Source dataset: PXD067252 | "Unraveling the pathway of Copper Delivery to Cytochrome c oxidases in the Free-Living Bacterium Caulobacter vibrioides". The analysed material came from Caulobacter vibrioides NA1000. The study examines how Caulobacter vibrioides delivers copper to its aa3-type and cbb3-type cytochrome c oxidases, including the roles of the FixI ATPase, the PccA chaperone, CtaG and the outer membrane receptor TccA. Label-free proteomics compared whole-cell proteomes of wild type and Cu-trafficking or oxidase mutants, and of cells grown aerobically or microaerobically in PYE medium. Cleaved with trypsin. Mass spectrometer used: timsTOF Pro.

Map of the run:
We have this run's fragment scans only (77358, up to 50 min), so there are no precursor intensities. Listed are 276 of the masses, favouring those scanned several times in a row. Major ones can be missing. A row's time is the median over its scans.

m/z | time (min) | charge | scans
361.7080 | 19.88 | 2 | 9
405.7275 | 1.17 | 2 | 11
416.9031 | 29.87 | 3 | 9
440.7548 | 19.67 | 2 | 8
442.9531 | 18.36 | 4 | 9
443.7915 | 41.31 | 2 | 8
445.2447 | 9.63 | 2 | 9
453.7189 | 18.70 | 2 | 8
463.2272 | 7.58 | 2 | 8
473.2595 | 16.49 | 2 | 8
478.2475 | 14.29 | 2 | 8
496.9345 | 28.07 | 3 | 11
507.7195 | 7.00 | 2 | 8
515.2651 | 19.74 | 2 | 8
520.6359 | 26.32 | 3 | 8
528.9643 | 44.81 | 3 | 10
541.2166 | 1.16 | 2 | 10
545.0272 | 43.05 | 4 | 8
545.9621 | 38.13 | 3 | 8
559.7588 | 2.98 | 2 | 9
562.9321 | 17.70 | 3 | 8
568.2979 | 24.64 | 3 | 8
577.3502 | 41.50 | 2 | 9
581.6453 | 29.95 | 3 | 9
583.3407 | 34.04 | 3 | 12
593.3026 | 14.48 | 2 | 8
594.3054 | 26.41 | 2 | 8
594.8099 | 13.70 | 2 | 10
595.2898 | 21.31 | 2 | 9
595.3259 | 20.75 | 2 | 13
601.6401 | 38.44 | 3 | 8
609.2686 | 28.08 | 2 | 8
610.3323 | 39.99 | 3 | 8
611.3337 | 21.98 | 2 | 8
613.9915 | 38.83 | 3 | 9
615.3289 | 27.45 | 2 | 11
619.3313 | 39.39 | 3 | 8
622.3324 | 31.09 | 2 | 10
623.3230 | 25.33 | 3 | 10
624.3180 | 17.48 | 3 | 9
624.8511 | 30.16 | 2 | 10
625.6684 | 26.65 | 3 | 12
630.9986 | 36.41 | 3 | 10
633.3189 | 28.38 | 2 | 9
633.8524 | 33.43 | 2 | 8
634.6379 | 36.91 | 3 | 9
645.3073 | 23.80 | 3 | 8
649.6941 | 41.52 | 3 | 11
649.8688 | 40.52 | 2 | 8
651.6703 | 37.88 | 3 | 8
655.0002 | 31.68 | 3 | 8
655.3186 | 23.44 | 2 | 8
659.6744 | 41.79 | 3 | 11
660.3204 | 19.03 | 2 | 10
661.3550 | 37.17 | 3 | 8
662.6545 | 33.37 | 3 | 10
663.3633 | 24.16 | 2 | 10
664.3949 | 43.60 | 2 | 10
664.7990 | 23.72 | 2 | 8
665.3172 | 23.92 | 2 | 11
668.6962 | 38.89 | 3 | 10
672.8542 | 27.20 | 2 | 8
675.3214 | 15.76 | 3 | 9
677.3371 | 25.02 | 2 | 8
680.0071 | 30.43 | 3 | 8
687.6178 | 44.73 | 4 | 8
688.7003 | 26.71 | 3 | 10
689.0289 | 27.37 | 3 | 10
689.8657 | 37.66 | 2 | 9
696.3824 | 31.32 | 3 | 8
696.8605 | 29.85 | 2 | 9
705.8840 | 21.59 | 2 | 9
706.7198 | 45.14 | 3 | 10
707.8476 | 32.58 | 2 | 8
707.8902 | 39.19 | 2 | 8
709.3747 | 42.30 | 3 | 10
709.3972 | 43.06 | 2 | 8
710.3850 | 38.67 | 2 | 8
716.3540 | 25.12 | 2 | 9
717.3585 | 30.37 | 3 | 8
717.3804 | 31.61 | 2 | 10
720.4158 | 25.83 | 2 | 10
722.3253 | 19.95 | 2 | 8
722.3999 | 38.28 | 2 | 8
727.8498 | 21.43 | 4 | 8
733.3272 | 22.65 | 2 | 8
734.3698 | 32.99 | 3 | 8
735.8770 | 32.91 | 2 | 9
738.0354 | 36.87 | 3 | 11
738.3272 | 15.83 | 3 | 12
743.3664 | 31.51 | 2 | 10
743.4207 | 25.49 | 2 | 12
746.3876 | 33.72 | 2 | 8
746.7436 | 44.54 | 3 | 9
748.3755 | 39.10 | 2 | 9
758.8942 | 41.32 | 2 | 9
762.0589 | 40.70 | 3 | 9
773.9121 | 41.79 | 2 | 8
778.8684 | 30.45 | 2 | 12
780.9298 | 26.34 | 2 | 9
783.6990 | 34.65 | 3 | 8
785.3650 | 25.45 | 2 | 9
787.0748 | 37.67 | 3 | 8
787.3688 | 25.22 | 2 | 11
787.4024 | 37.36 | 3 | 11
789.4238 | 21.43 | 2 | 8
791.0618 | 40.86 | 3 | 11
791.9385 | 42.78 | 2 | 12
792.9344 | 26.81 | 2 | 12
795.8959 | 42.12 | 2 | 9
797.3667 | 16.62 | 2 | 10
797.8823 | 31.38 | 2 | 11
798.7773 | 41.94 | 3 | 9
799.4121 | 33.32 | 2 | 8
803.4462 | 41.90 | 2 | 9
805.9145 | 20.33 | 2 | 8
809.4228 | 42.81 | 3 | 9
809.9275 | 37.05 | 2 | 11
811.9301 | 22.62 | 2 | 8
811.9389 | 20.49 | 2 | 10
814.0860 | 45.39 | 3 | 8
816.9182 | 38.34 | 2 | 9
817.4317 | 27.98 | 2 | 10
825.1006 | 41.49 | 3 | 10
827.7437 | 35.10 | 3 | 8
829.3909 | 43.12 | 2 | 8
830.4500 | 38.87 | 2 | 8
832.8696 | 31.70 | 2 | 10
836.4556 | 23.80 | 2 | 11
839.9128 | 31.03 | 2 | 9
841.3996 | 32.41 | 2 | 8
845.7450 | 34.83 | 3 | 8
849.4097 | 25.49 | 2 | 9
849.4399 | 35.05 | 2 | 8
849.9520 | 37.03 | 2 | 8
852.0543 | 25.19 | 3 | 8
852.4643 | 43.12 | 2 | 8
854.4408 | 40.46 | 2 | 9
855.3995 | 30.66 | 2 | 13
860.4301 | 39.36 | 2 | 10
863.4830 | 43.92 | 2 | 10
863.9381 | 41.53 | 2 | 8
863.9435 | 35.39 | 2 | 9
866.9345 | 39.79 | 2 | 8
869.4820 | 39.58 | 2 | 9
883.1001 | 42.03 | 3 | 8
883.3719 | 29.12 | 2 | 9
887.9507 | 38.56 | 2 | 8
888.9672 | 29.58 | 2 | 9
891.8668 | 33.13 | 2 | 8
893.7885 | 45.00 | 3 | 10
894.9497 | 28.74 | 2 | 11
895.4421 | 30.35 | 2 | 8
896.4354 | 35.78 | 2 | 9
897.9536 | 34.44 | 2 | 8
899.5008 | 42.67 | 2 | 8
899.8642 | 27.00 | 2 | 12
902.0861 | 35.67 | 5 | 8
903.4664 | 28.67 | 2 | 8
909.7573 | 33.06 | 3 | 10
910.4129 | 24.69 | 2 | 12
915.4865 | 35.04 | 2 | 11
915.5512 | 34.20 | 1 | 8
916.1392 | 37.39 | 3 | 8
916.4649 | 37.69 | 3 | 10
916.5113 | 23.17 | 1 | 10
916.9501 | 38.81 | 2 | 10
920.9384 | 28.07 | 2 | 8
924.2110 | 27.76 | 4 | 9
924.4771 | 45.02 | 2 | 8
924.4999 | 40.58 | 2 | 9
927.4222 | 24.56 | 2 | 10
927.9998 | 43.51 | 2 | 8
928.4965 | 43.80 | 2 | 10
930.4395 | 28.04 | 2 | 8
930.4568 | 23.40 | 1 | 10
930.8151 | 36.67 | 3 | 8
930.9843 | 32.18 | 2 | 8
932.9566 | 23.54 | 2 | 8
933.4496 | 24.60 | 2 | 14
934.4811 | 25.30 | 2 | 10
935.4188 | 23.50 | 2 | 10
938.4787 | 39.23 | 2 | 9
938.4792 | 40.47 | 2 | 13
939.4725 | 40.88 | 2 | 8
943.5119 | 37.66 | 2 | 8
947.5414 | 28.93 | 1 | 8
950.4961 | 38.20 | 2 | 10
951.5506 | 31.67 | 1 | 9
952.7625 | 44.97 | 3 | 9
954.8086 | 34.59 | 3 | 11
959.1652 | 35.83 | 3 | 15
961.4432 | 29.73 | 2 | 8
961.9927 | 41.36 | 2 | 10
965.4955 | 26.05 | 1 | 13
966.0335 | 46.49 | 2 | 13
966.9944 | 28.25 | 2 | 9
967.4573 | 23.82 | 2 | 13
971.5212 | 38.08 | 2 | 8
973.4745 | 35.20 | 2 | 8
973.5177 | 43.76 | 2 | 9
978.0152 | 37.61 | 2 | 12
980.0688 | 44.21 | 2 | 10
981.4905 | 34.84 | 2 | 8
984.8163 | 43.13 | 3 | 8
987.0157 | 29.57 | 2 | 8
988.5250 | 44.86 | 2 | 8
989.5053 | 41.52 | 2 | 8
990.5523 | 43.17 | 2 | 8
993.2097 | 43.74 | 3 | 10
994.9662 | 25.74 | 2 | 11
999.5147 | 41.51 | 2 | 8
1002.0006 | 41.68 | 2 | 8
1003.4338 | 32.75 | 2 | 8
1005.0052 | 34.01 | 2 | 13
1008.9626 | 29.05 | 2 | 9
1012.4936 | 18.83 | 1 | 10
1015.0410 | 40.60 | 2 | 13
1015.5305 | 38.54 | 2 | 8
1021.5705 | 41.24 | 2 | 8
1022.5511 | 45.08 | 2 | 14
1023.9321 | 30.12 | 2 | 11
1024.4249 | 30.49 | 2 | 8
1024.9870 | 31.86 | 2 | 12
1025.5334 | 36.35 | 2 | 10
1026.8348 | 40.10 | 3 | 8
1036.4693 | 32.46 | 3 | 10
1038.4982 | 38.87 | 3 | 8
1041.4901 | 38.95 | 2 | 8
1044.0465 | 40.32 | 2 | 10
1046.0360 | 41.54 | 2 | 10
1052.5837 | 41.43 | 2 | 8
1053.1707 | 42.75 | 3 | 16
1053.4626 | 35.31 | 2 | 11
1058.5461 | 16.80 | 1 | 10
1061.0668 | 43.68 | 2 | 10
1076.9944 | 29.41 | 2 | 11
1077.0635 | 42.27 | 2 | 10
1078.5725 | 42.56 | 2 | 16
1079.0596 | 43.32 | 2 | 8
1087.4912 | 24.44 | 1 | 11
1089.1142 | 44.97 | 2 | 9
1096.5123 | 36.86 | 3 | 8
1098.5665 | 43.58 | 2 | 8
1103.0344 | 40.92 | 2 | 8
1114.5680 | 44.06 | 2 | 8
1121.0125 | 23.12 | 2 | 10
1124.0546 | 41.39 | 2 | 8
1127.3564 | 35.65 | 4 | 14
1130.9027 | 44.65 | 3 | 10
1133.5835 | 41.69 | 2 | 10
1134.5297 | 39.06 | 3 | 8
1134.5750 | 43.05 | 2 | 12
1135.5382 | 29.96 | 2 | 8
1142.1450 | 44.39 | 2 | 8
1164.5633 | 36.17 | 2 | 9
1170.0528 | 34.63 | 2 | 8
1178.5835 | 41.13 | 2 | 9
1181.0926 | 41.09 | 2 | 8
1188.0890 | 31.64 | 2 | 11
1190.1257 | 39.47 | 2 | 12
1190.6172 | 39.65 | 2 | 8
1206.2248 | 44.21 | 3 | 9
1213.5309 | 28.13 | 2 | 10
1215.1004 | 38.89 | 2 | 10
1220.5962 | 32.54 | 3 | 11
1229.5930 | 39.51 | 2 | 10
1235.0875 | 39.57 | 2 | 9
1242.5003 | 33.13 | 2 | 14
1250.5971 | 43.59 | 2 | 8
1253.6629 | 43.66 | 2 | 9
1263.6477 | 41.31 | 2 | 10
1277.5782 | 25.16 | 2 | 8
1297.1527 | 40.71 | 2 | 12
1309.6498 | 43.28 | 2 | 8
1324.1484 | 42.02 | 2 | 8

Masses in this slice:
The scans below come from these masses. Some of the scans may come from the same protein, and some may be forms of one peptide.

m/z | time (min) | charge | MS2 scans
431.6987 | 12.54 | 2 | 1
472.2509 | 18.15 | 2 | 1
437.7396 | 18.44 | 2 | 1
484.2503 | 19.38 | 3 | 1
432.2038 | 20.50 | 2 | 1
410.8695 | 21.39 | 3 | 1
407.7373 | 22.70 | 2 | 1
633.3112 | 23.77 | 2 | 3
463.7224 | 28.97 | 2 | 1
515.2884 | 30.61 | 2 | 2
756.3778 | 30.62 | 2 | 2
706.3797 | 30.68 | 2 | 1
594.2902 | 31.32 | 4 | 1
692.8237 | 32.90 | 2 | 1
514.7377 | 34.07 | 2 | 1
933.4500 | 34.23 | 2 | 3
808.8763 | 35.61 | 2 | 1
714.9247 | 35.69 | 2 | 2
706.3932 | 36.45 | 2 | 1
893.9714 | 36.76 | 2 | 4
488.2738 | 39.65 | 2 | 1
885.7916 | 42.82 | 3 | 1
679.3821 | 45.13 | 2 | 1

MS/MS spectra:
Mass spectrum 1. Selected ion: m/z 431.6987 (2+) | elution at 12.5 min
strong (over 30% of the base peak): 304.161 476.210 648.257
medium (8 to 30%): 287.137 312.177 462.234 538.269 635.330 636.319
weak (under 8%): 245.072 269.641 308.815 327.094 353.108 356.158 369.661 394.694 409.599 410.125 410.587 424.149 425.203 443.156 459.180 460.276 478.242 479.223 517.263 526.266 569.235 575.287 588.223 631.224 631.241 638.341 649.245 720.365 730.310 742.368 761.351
Putative peptide: TIGDGDER
Probability correct: 0.99
Other possibilities: none
Assigned peaks:
304.161: y2
476.210: y4
648.257: y6
761.351: y7
287.137: y2-NH3
459.180: y4-NH3
631.224: y6-NH3

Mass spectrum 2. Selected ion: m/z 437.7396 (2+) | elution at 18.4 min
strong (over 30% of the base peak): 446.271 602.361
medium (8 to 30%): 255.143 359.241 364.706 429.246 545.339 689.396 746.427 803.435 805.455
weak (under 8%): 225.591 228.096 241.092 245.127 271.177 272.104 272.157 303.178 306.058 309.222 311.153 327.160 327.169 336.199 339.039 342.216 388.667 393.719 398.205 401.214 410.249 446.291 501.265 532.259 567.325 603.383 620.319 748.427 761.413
Putative peptide: AGGSGVSALR
Probability correct: 0.99
Other possibilities: none
Assigned peaks:
359.241: y3
446.271: y4
545.339: y5
602.361: y6
689.396: y7
803.435: y9
271.177: y2-NH3
342.216: y3-NH3
429.246: y4-NH3
336.199: y7-H2O 2+
364.706: y8-H2O 2+

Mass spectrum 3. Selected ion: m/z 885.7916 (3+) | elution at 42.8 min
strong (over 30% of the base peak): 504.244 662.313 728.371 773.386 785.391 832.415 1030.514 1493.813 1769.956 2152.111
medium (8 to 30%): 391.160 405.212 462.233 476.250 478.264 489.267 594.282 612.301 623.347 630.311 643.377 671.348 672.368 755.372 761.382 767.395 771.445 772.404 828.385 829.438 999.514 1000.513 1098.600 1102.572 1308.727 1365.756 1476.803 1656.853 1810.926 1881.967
Putative peptide: AFGDLPATPGVGLAQSAAFVGGPQAEAR
Probability correct: 0.90
Other possibilities: none
Assigned peaks:
671.348: y6
728.371: y7
785.391: y8
1102.572: y11
2152.111: y23
391.160: b4
504.244: b5
773.386: b8
755.372: b8-H2O
476.250: a5

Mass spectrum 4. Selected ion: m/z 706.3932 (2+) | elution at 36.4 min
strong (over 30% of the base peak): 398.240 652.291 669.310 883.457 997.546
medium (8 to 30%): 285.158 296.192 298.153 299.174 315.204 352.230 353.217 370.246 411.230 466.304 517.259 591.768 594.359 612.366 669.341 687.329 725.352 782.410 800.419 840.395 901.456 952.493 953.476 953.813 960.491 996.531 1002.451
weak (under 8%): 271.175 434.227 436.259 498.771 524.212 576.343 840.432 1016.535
Putative peptide: GAIGVITLST[-18.0106]PSGEK
Probability correct: 0.20
Other possibilities: GAIGVITLS[-18.0106]TPSGEK - 0.15
Assigned peaks for the leading candidate:
517.259: y5
687.329: y7
800.419: y8
901.456: y9
299.174: b4
398.240: b5
612.366: b7
669.310: y7-H2O
782.410: y8-H2O
883.457: y9-H2O
996.531: y10-H2O
498.771: y10-H2O 2+
594.359: b7-H2O
271.175: a4
370.246: a5

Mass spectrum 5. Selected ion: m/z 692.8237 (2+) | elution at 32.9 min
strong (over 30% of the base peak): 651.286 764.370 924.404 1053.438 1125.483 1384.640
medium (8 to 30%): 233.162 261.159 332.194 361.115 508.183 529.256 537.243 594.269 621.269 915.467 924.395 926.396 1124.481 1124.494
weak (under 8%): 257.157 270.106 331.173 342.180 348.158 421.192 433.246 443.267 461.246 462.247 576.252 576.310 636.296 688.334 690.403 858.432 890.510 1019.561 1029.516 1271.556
Putative peptide: IFAEC[+57.0215]LGGGMSSR
Probability correct: 0.99
Other possibilities: none
Assigned peaks:
537.243: y5
594.269: y6
651.286: y7
764.370: y8
924.404: y9
1053.438: y10
1124.481: y11
1271.556: y12
261.159: b2
332.194: b3
461.246: b4
621.269: b5
331.173: y3-H2O
576.252: y6-H2O
233.162: a2
433.246: a4
1384.640: parent
348.158: internal FAE
361.115: internal AEC[+57.0215]
508.183: internal FAEC[+57.0215]

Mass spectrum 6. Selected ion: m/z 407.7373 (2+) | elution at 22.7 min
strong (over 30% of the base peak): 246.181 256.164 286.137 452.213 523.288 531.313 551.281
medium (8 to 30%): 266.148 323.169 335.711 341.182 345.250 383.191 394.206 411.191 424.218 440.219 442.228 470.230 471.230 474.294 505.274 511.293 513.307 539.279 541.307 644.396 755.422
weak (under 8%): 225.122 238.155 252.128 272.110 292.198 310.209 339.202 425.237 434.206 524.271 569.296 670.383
Putative peptide: ST[-18.0106]IGEVVK
Probability correct: 0.50
Other possibilities: S[-18.0106]TIGEVVK - 0.40
Assigned peaks for the leading candidate:
246.181: y2
345.250: y3
474.294: y4
531.313: y5
644.396: y6
341.182: b4
470.230: b5
569.296: b6
513.307: y5-H2O
266.148: b3-H2O
323.169: b4-H2O
452.213: b5-H2O
551.281: b6-H2O
256.164: a3
442.228: a5
383.191: internal T[-18.0106]IGE

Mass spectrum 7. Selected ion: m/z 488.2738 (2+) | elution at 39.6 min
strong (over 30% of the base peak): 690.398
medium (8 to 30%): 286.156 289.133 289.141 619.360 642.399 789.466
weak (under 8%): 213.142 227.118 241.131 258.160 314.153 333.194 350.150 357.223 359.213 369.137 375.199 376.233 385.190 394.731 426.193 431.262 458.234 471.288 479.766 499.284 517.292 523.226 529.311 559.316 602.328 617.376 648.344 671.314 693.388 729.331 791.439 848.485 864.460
Putative peptide: WVAMISLR
Probability correct: 0.90
Other possibilities: none
Assigned peaks:
619.360: y5
690.398: y6
789.466: y7
286.156: b2
357.223: y3-H2O
471.288: y4-NH3
602.328: y5-NH3
258.160: a2
479.766: parent-NH3 2+

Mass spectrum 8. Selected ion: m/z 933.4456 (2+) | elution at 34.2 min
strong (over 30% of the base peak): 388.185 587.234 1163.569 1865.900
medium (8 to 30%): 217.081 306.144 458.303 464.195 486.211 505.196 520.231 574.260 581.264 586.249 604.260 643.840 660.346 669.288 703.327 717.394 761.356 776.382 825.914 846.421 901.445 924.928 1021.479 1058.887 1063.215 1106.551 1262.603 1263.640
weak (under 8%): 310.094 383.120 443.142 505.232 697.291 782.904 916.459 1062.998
Putative peptide: SESSNVVGM[+15.9949]IEGSDPTLK
Probability correct: 0.90
Other possibilities: none
Assigned peaks:
458.303: y4
660.346: y6
717.394: y7
846.421: y8
1106.551: y10
1163.569: y11
217.081: b2
505.196: b5
604.260: b6
703.327: b7
586.249: b6-H2O
587.234: b6-NH3
901.445: parent-CH4SO 2+
924.928: parent-NH3 2+
1865.900: parent
388.185: internal SSNV

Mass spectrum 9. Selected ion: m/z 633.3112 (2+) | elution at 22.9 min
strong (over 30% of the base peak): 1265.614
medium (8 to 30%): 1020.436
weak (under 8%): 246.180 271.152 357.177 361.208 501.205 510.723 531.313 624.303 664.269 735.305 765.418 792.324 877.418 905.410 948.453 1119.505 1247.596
Putative peptide: NRDDYAGLDVK
Probability correct: 0.99
Other possibilities: none
Assigned peaks:
246.180: y2
361.208: y3
531.313: y5
765.418: y7
271.152: b2
501.205: b4
664.269: b5
735.305: b6
792.324: b7
905.410: b8
1020.436: b9
510.723: b9 2+
1119.505: b10
877.418: a8
624.303: parent-H2O 2+
1265.614: parent
357.177: internal AGLD

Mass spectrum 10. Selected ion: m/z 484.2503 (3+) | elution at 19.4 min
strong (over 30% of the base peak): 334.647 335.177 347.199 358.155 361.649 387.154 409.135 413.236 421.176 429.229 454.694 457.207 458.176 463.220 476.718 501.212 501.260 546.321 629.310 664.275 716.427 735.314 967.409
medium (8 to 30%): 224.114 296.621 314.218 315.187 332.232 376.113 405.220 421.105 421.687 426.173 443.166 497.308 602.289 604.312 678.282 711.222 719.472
Compared with scan 9, the neutral mass is about 185.12 Da heavier. The peaks in common include scan 9's b4, b5 and b6. Shifted by that mass: scan 9's y3 to 546.321 (y5 here), y5 to 716.427 (y7 here).
Putative peptide: NRDDYAGLDVKGK
Probability correct: 0.90
Other possibilities: none
Assigned peaks:
332.232: y3
546.321: y5
716.427: y7
501.212: b4
664.275: b5
735.314: b6
405.220: internal YAGL

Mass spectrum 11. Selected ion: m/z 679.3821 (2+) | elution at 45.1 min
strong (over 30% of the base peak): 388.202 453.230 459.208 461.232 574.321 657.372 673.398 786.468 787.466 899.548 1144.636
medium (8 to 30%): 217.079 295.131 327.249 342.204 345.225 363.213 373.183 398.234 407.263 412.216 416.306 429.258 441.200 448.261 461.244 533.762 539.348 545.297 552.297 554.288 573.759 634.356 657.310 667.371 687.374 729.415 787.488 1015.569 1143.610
Putative peptide: TLEDLLVLADAGK
Probability correct: 0.99
Other possibilities: none
Assigned peaks:
461.232: y5
574.321: y6
673.398: y7
786.468: y8
899.548: y9
1143.610: y11
459.208: b4
441.200: b4-H2O
554.288: b5-H2O
667.371: b6-H2O
342.204: internal DLL

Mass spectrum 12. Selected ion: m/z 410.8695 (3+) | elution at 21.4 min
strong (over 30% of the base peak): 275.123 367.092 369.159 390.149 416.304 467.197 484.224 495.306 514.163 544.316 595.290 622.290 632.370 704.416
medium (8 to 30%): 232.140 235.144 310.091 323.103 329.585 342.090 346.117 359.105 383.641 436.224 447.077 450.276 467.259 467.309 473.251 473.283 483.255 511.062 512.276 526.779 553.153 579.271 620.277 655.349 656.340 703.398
Putative peptide: FVSLYHHDGR
Probability correct: 0.60
Other possibilities: none
Assigned peaks:
232.140: y2
484.224: y4
467.197: y4-NH3

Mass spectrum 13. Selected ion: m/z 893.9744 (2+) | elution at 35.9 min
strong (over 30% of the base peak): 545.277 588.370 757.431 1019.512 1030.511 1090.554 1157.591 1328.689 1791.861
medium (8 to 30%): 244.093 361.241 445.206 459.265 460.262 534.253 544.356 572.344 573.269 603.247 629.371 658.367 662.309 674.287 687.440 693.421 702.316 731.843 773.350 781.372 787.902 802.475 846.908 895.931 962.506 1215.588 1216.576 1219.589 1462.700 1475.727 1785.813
Putative peptide: IVVM[+15.9949]LGGAPASIQTEER
Probability correct: 0.99
Other possibilities: none
Assigned peaks:
534.253: y4
662.309: y5
1030.511: y9
1215.588: y12
1328.689: y13
1475.727: y14
787.902: y15 2+
459.265: b4
572.344: b5
629.371: b6
757.431: b8
544.356: a5

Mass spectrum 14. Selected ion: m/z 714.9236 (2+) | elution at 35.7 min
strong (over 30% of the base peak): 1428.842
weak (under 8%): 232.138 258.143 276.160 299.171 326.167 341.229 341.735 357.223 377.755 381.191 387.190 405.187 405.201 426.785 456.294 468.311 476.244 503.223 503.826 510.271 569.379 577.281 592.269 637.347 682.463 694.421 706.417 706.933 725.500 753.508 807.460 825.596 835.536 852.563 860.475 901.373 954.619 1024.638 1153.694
Putative peptide: RSIVLLAVTAEEK
Probability correct: 0.99
Other possibilities: none
Assigned peaks:
276.160: y2
405.201: y3
476.244: y4
577.281: y5
860.475: y8
357.223: b3
456.294: b4
569.379: b5
682.463: b6
341.735: b6 2+
753.508: b7
852.563: b8
426.785: b8 2+
1024.638: b10
1153.694: b11
258.143: y2-H2O
387.190: y3-H2O
835.536: b8-NH3
468.311: b9-H2O 2+
503.826: b10-H2O 2+
706.417: parent-NH3 2+
1428.842: parent

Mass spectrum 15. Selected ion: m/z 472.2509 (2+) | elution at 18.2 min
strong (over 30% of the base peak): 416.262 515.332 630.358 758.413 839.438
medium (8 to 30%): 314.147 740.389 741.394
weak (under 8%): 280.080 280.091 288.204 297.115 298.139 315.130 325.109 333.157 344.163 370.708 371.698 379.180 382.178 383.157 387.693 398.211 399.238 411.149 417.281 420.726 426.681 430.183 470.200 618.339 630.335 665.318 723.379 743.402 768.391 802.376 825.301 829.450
Putative peptide: NAQDVGAIR
Probability correct: 0.99
Other possibilities: none
Assigned peaks:
288.204: y2
416.262: y4
515.332: y5
630.358: y6
758.413: y7
829.450: y8
314.147: b3
399.238: y4-NH3
741.394: y7-NH3
370.708: y7-H2O 2+
297.115: b3-NH3
315.130: internal AQD

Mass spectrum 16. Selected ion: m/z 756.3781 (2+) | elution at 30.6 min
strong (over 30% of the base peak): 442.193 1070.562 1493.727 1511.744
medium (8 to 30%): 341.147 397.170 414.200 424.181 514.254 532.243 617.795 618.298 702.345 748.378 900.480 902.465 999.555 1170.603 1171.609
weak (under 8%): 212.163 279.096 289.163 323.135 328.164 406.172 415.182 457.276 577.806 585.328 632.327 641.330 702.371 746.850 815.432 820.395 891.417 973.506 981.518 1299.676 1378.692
Putative peptide: DPQTPASLGLGADNR
Probability correct: 0.99
Other possibilities: none
Assigned peaks:
289.163: y2
532.243: y5
702.345: y7
815.432: y8
902.465: y9
973.506: y10
1070.562: y11
1171.609: y12
1299.676: y13
341.147: b3
442.193: b4
641.330: y13-H2O 2+
1378.692: y14-H2O
323.135: b3-H2O
424.181: b4-H2O
414.200: a4
1511.744: parent
Another precursor seems to contribute: EVGEVVEVNTPGGVK, charge 2, m/z 756.90; its peaks: b4 415.182, y5 457.276, b5 514.254, y9 900.480

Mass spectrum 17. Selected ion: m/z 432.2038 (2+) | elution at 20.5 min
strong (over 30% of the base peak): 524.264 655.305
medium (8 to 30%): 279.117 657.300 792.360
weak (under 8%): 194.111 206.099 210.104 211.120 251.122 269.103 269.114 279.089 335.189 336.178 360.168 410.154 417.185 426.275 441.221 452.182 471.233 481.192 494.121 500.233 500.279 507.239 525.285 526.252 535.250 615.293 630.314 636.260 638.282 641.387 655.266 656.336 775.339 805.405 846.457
Putative peptide: AHMFMAR
Probability correct: 0.90
Other possibilities: none
Assigned peaks:
524.264: y4
655.305: y5
792.360: y6
360.168: y3-NH3
507.239: y4-NH3
638.282: y5-NH3
775.339: y6-NH3
251.122: internal MF-CO
279.117: internal MF
410.154: internal MFM
481.192: internal MFMA

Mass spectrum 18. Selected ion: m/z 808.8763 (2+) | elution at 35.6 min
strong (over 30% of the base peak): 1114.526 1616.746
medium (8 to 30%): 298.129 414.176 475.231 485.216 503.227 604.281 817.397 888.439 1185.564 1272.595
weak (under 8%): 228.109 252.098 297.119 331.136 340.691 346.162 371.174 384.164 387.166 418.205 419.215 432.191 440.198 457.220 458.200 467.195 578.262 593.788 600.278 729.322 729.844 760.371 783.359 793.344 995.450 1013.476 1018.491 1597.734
Putative peptide: TGWSAPEAGGVWADGR
Probability correct: 0.99
Other possibilities: none
Assigned peaks:
418.205: y4
604.281: y5
760.371: y7
817.397: y8
888.439: y9
1114.526: y11
1185.564: y12
1272.595: y13
729.844: y14 2+
432.191: b4
503.227: b5
600.278: b6
729.322: b7
1013.476: b11
414.176: b4-H2O
485.216: b5-H2O
995.450: b11-H2O
475.231: a5
1616.746: parent

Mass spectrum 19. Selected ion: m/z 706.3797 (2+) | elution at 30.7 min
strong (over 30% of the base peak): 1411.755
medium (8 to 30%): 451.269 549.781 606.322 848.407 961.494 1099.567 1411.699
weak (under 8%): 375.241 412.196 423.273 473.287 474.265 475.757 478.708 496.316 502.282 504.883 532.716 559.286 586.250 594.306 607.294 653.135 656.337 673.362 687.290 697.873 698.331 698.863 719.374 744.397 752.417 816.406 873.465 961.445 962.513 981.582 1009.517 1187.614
Putative peptide: TVLHLESAADISR
Probability correct: 0.99
Other possibilities: none
Assigned peaks:
375.241: y3
719.374: y7
848.407: y8
961.494: y9
549.781: y10 2+
606.322: y11 2+
451.269: b4
423.273: a4
697.873: parent-NH3 2+
1411.755: parent

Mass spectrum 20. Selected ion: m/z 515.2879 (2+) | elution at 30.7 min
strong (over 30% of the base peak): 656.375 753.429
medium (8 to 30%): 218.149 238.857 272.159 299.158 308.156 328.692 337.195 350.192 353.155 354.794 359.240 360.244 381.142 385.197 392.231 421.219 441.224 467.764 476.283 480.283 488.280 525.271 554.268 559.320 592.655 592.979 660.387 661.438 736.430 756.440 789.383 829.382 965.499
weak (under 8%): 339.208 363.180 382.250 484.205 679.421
Putative peptide: LYPPAELAR
Probability correct: 0.99
Other possibilities: none
Assigned peaks:
359.240: y3
488.280: y4
559.320: y5
656.375: y6
328.692: y6 2+
753.429: y7

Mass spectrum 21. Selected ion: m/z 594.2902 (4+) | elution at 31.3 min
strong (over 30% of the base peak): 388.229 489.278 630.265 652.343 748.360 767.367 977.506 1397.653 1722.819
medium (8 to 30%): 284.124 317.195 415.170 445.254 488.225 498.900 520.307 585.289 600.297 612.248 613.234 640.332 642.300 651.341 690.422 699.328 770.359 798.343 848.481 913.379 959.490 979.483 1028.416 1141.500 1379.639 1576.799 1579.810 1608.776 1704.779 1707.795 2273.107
Putative peptide: TNYHNPADDLKQPIDYTAAAR
Probability correct: 0.99
Other possibilities: none
Assigned peaks:
317.195: y3
388.229: y4
489.278: y5
652.343: y6
767.367: y7
977.506: y9
1576.799: y14
2273.107: y20
630.265: b5
798.343: b7
913.379: b8
1028.416: b9
1141.500: b10
1397.653: b12
699.328: b12 2+
498.900: b13 3+
1722.819: b15
959.490: y9-H2O
612.248: b5-H2O
613.234: b5-NH3
1379.639: b12-H2O
1704.779: b15-H2O
770.359: a7
284.124: internal PAD
415.170: internal NYH
640.332: internal PADDLK

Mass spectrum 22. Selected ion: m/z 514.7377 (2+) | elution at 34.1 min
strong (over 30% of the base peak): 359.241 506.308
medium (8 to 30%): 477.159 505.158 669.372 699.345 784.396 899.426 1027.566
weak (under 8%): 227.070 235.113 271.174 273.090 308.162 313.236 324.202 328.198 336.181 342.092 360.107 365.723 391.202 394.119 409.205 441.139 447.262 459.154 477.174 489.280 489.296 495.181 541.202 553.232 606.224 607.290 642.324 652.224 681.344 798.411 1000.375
Putative peptide: EDDYFALR
Probability correct: 0.99
Other possibilities: none
Assigned peaks:
359.241: y3
506.308: y4
669.372: y5
784.396: y6
899.426: y7
360.107: b3
271.174: y2-NH3
489.280: y4-NH3
342.092: b3-H2O
505.158: b4-H2O
652.224: b5-H2O

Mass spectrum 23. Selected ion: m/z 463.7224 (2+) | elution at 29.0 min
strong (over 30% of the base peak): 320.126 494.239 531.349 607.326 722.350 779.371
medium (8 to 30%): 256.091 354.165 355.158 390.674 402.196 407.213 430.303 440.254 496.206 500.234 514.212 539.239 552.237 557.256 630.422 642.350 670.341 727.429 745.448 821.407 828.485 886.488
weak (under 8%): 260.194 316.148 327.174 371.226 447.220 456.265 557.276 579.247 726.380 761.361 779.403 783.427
Putative peptide: FGDLSMTR
Probability correct: 0.99
Other possibilities: none
Assigned peaks:
407.213: y3
494.239: y4
607.326: y5
722.350: y6
779.371: y7
320.126: b3
761.361: y7-H2O

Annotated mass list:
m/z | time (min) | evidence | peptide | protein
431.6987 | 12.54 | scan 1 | TIGDGDER | MarR-family transcriptional regulator (A0A0H3C6Y2)
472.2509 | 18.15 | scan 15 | NAQDVGAIR | Aminopeptidase (A0A0H3CBT6)
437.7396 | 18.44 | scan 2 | AGGSGVSALR | Uncharacterized protein (A0A0H3CB51)
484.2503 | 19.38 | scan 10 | NRDDYAGLDVKGK | Aminopeptidase (A0A0H3CBT6)
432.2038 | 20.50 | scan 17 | AHMFMAR | Zinc protease (A0A0H3CBS2)
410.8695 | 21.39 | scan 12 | FVSLYHHDGR (uncertain) | Uncharacterized protein (A0A0H3CAG7), if the peptide is right
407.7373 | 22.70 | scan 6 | ST[-18.0106]IGEVVK (site uncertain) | Aminopeptidase (A0A0H3CBT6)
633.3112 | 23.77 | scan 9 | NRDDYAGLDVK | Aminopeptidase (A0A0H3CBT6)
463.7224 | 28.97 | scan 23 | FGDLSMTR | MarR-family transcriptional regulator (A0A0H3C6Y2)
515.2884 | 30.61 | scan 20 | LYPPAELAR | Zinc protease (A0A0H3CBS2)
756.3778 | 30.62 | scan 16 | DPQTPASLGLGADNR | Uncharacterized protein (A0A0H3CB51)
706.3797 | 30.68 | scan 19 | TVLHLESAADISR | Uncharacterized protein (A0A0H3CAG7)
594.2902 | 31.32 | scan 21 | TNYHNPADDLKQPIDYTAAAR | Aminopeptidase (A0A0H3CBT6)
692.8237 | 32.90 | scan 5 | IFAEC[+57.0215]LGGGMSSR | Zinc protease (A0A0H3CBS2)
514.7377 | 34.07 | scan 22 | EDDYFALR | Zinc protease (A0A0H3CBS2)
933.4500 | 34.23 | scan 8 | SESSNVVGM[+15.9949]IEGSDPTLK | Aminopeptidase (A0A0H3CBT6)
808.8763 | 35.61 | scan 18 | TGWSAPEAGGVWADGR | Uncharacterized protein (A0A0H3CB51)
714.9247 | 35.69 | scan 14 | RSIVLLAVTAEEK | Aminopeptidase (A0A0H3CBT6)
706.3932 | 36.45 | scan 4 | GAIGVITLST[-18.0106]PSGEK (only a guess) | Aminopeptidase (A0A0H3CBT6), if the peptide is right
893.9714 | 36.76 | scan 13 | IVVM[+15.9949]LGGAPASIQTEER | Aminopeptidase (A0A0H3CBT6)
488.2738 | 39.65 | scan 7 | WVAMISLR | MarR-family transcriptional regulator (A0A0H3C6Y2)
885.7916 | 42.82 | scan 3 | AFGDLPATPGVGLAQSAAFVGGPQAEAR | Zinc protease (A0A0H3CBS2)
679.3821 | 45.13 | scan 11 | TLEDLLVLADAGK | M28-family zinc peptidase (A0A0H3CB63)

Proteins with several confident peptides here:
- Scans 1, 7 and 23: 3 peptides of MarR-family transcriptional regulator (CCNA_01271, A0A0H3C6Y2). These scans cover residues 2-9, 53-60 and 62-69 of its 177 residues.
- Scans 2, 16 and 18: 3 peptides of Uncharacterized protein (CCNA_02986, A0A0H3CB51). These scans cover residues 502-527 and 609-623 of its 639 residues.
- Scans 3, 5, 17, 20 and 22: 5 peptides of Zinc protease (CCNA_03509, A0A0H3CBS2). These scans cover residues 205-232, 250-270, 341-347 and 367-375 of its 423 residues.
- Scans 6, 8, 9, 10, 13, 14, 15 and 21: 8 peptides of Aminopeptidase (CCNA_02933, A0A0H3CBT6). These scans cover residues 168-197, 248-256, 316-333, 389-401, 446-453 and 510-530 of its 571 residues. Scan 4 may belong here too.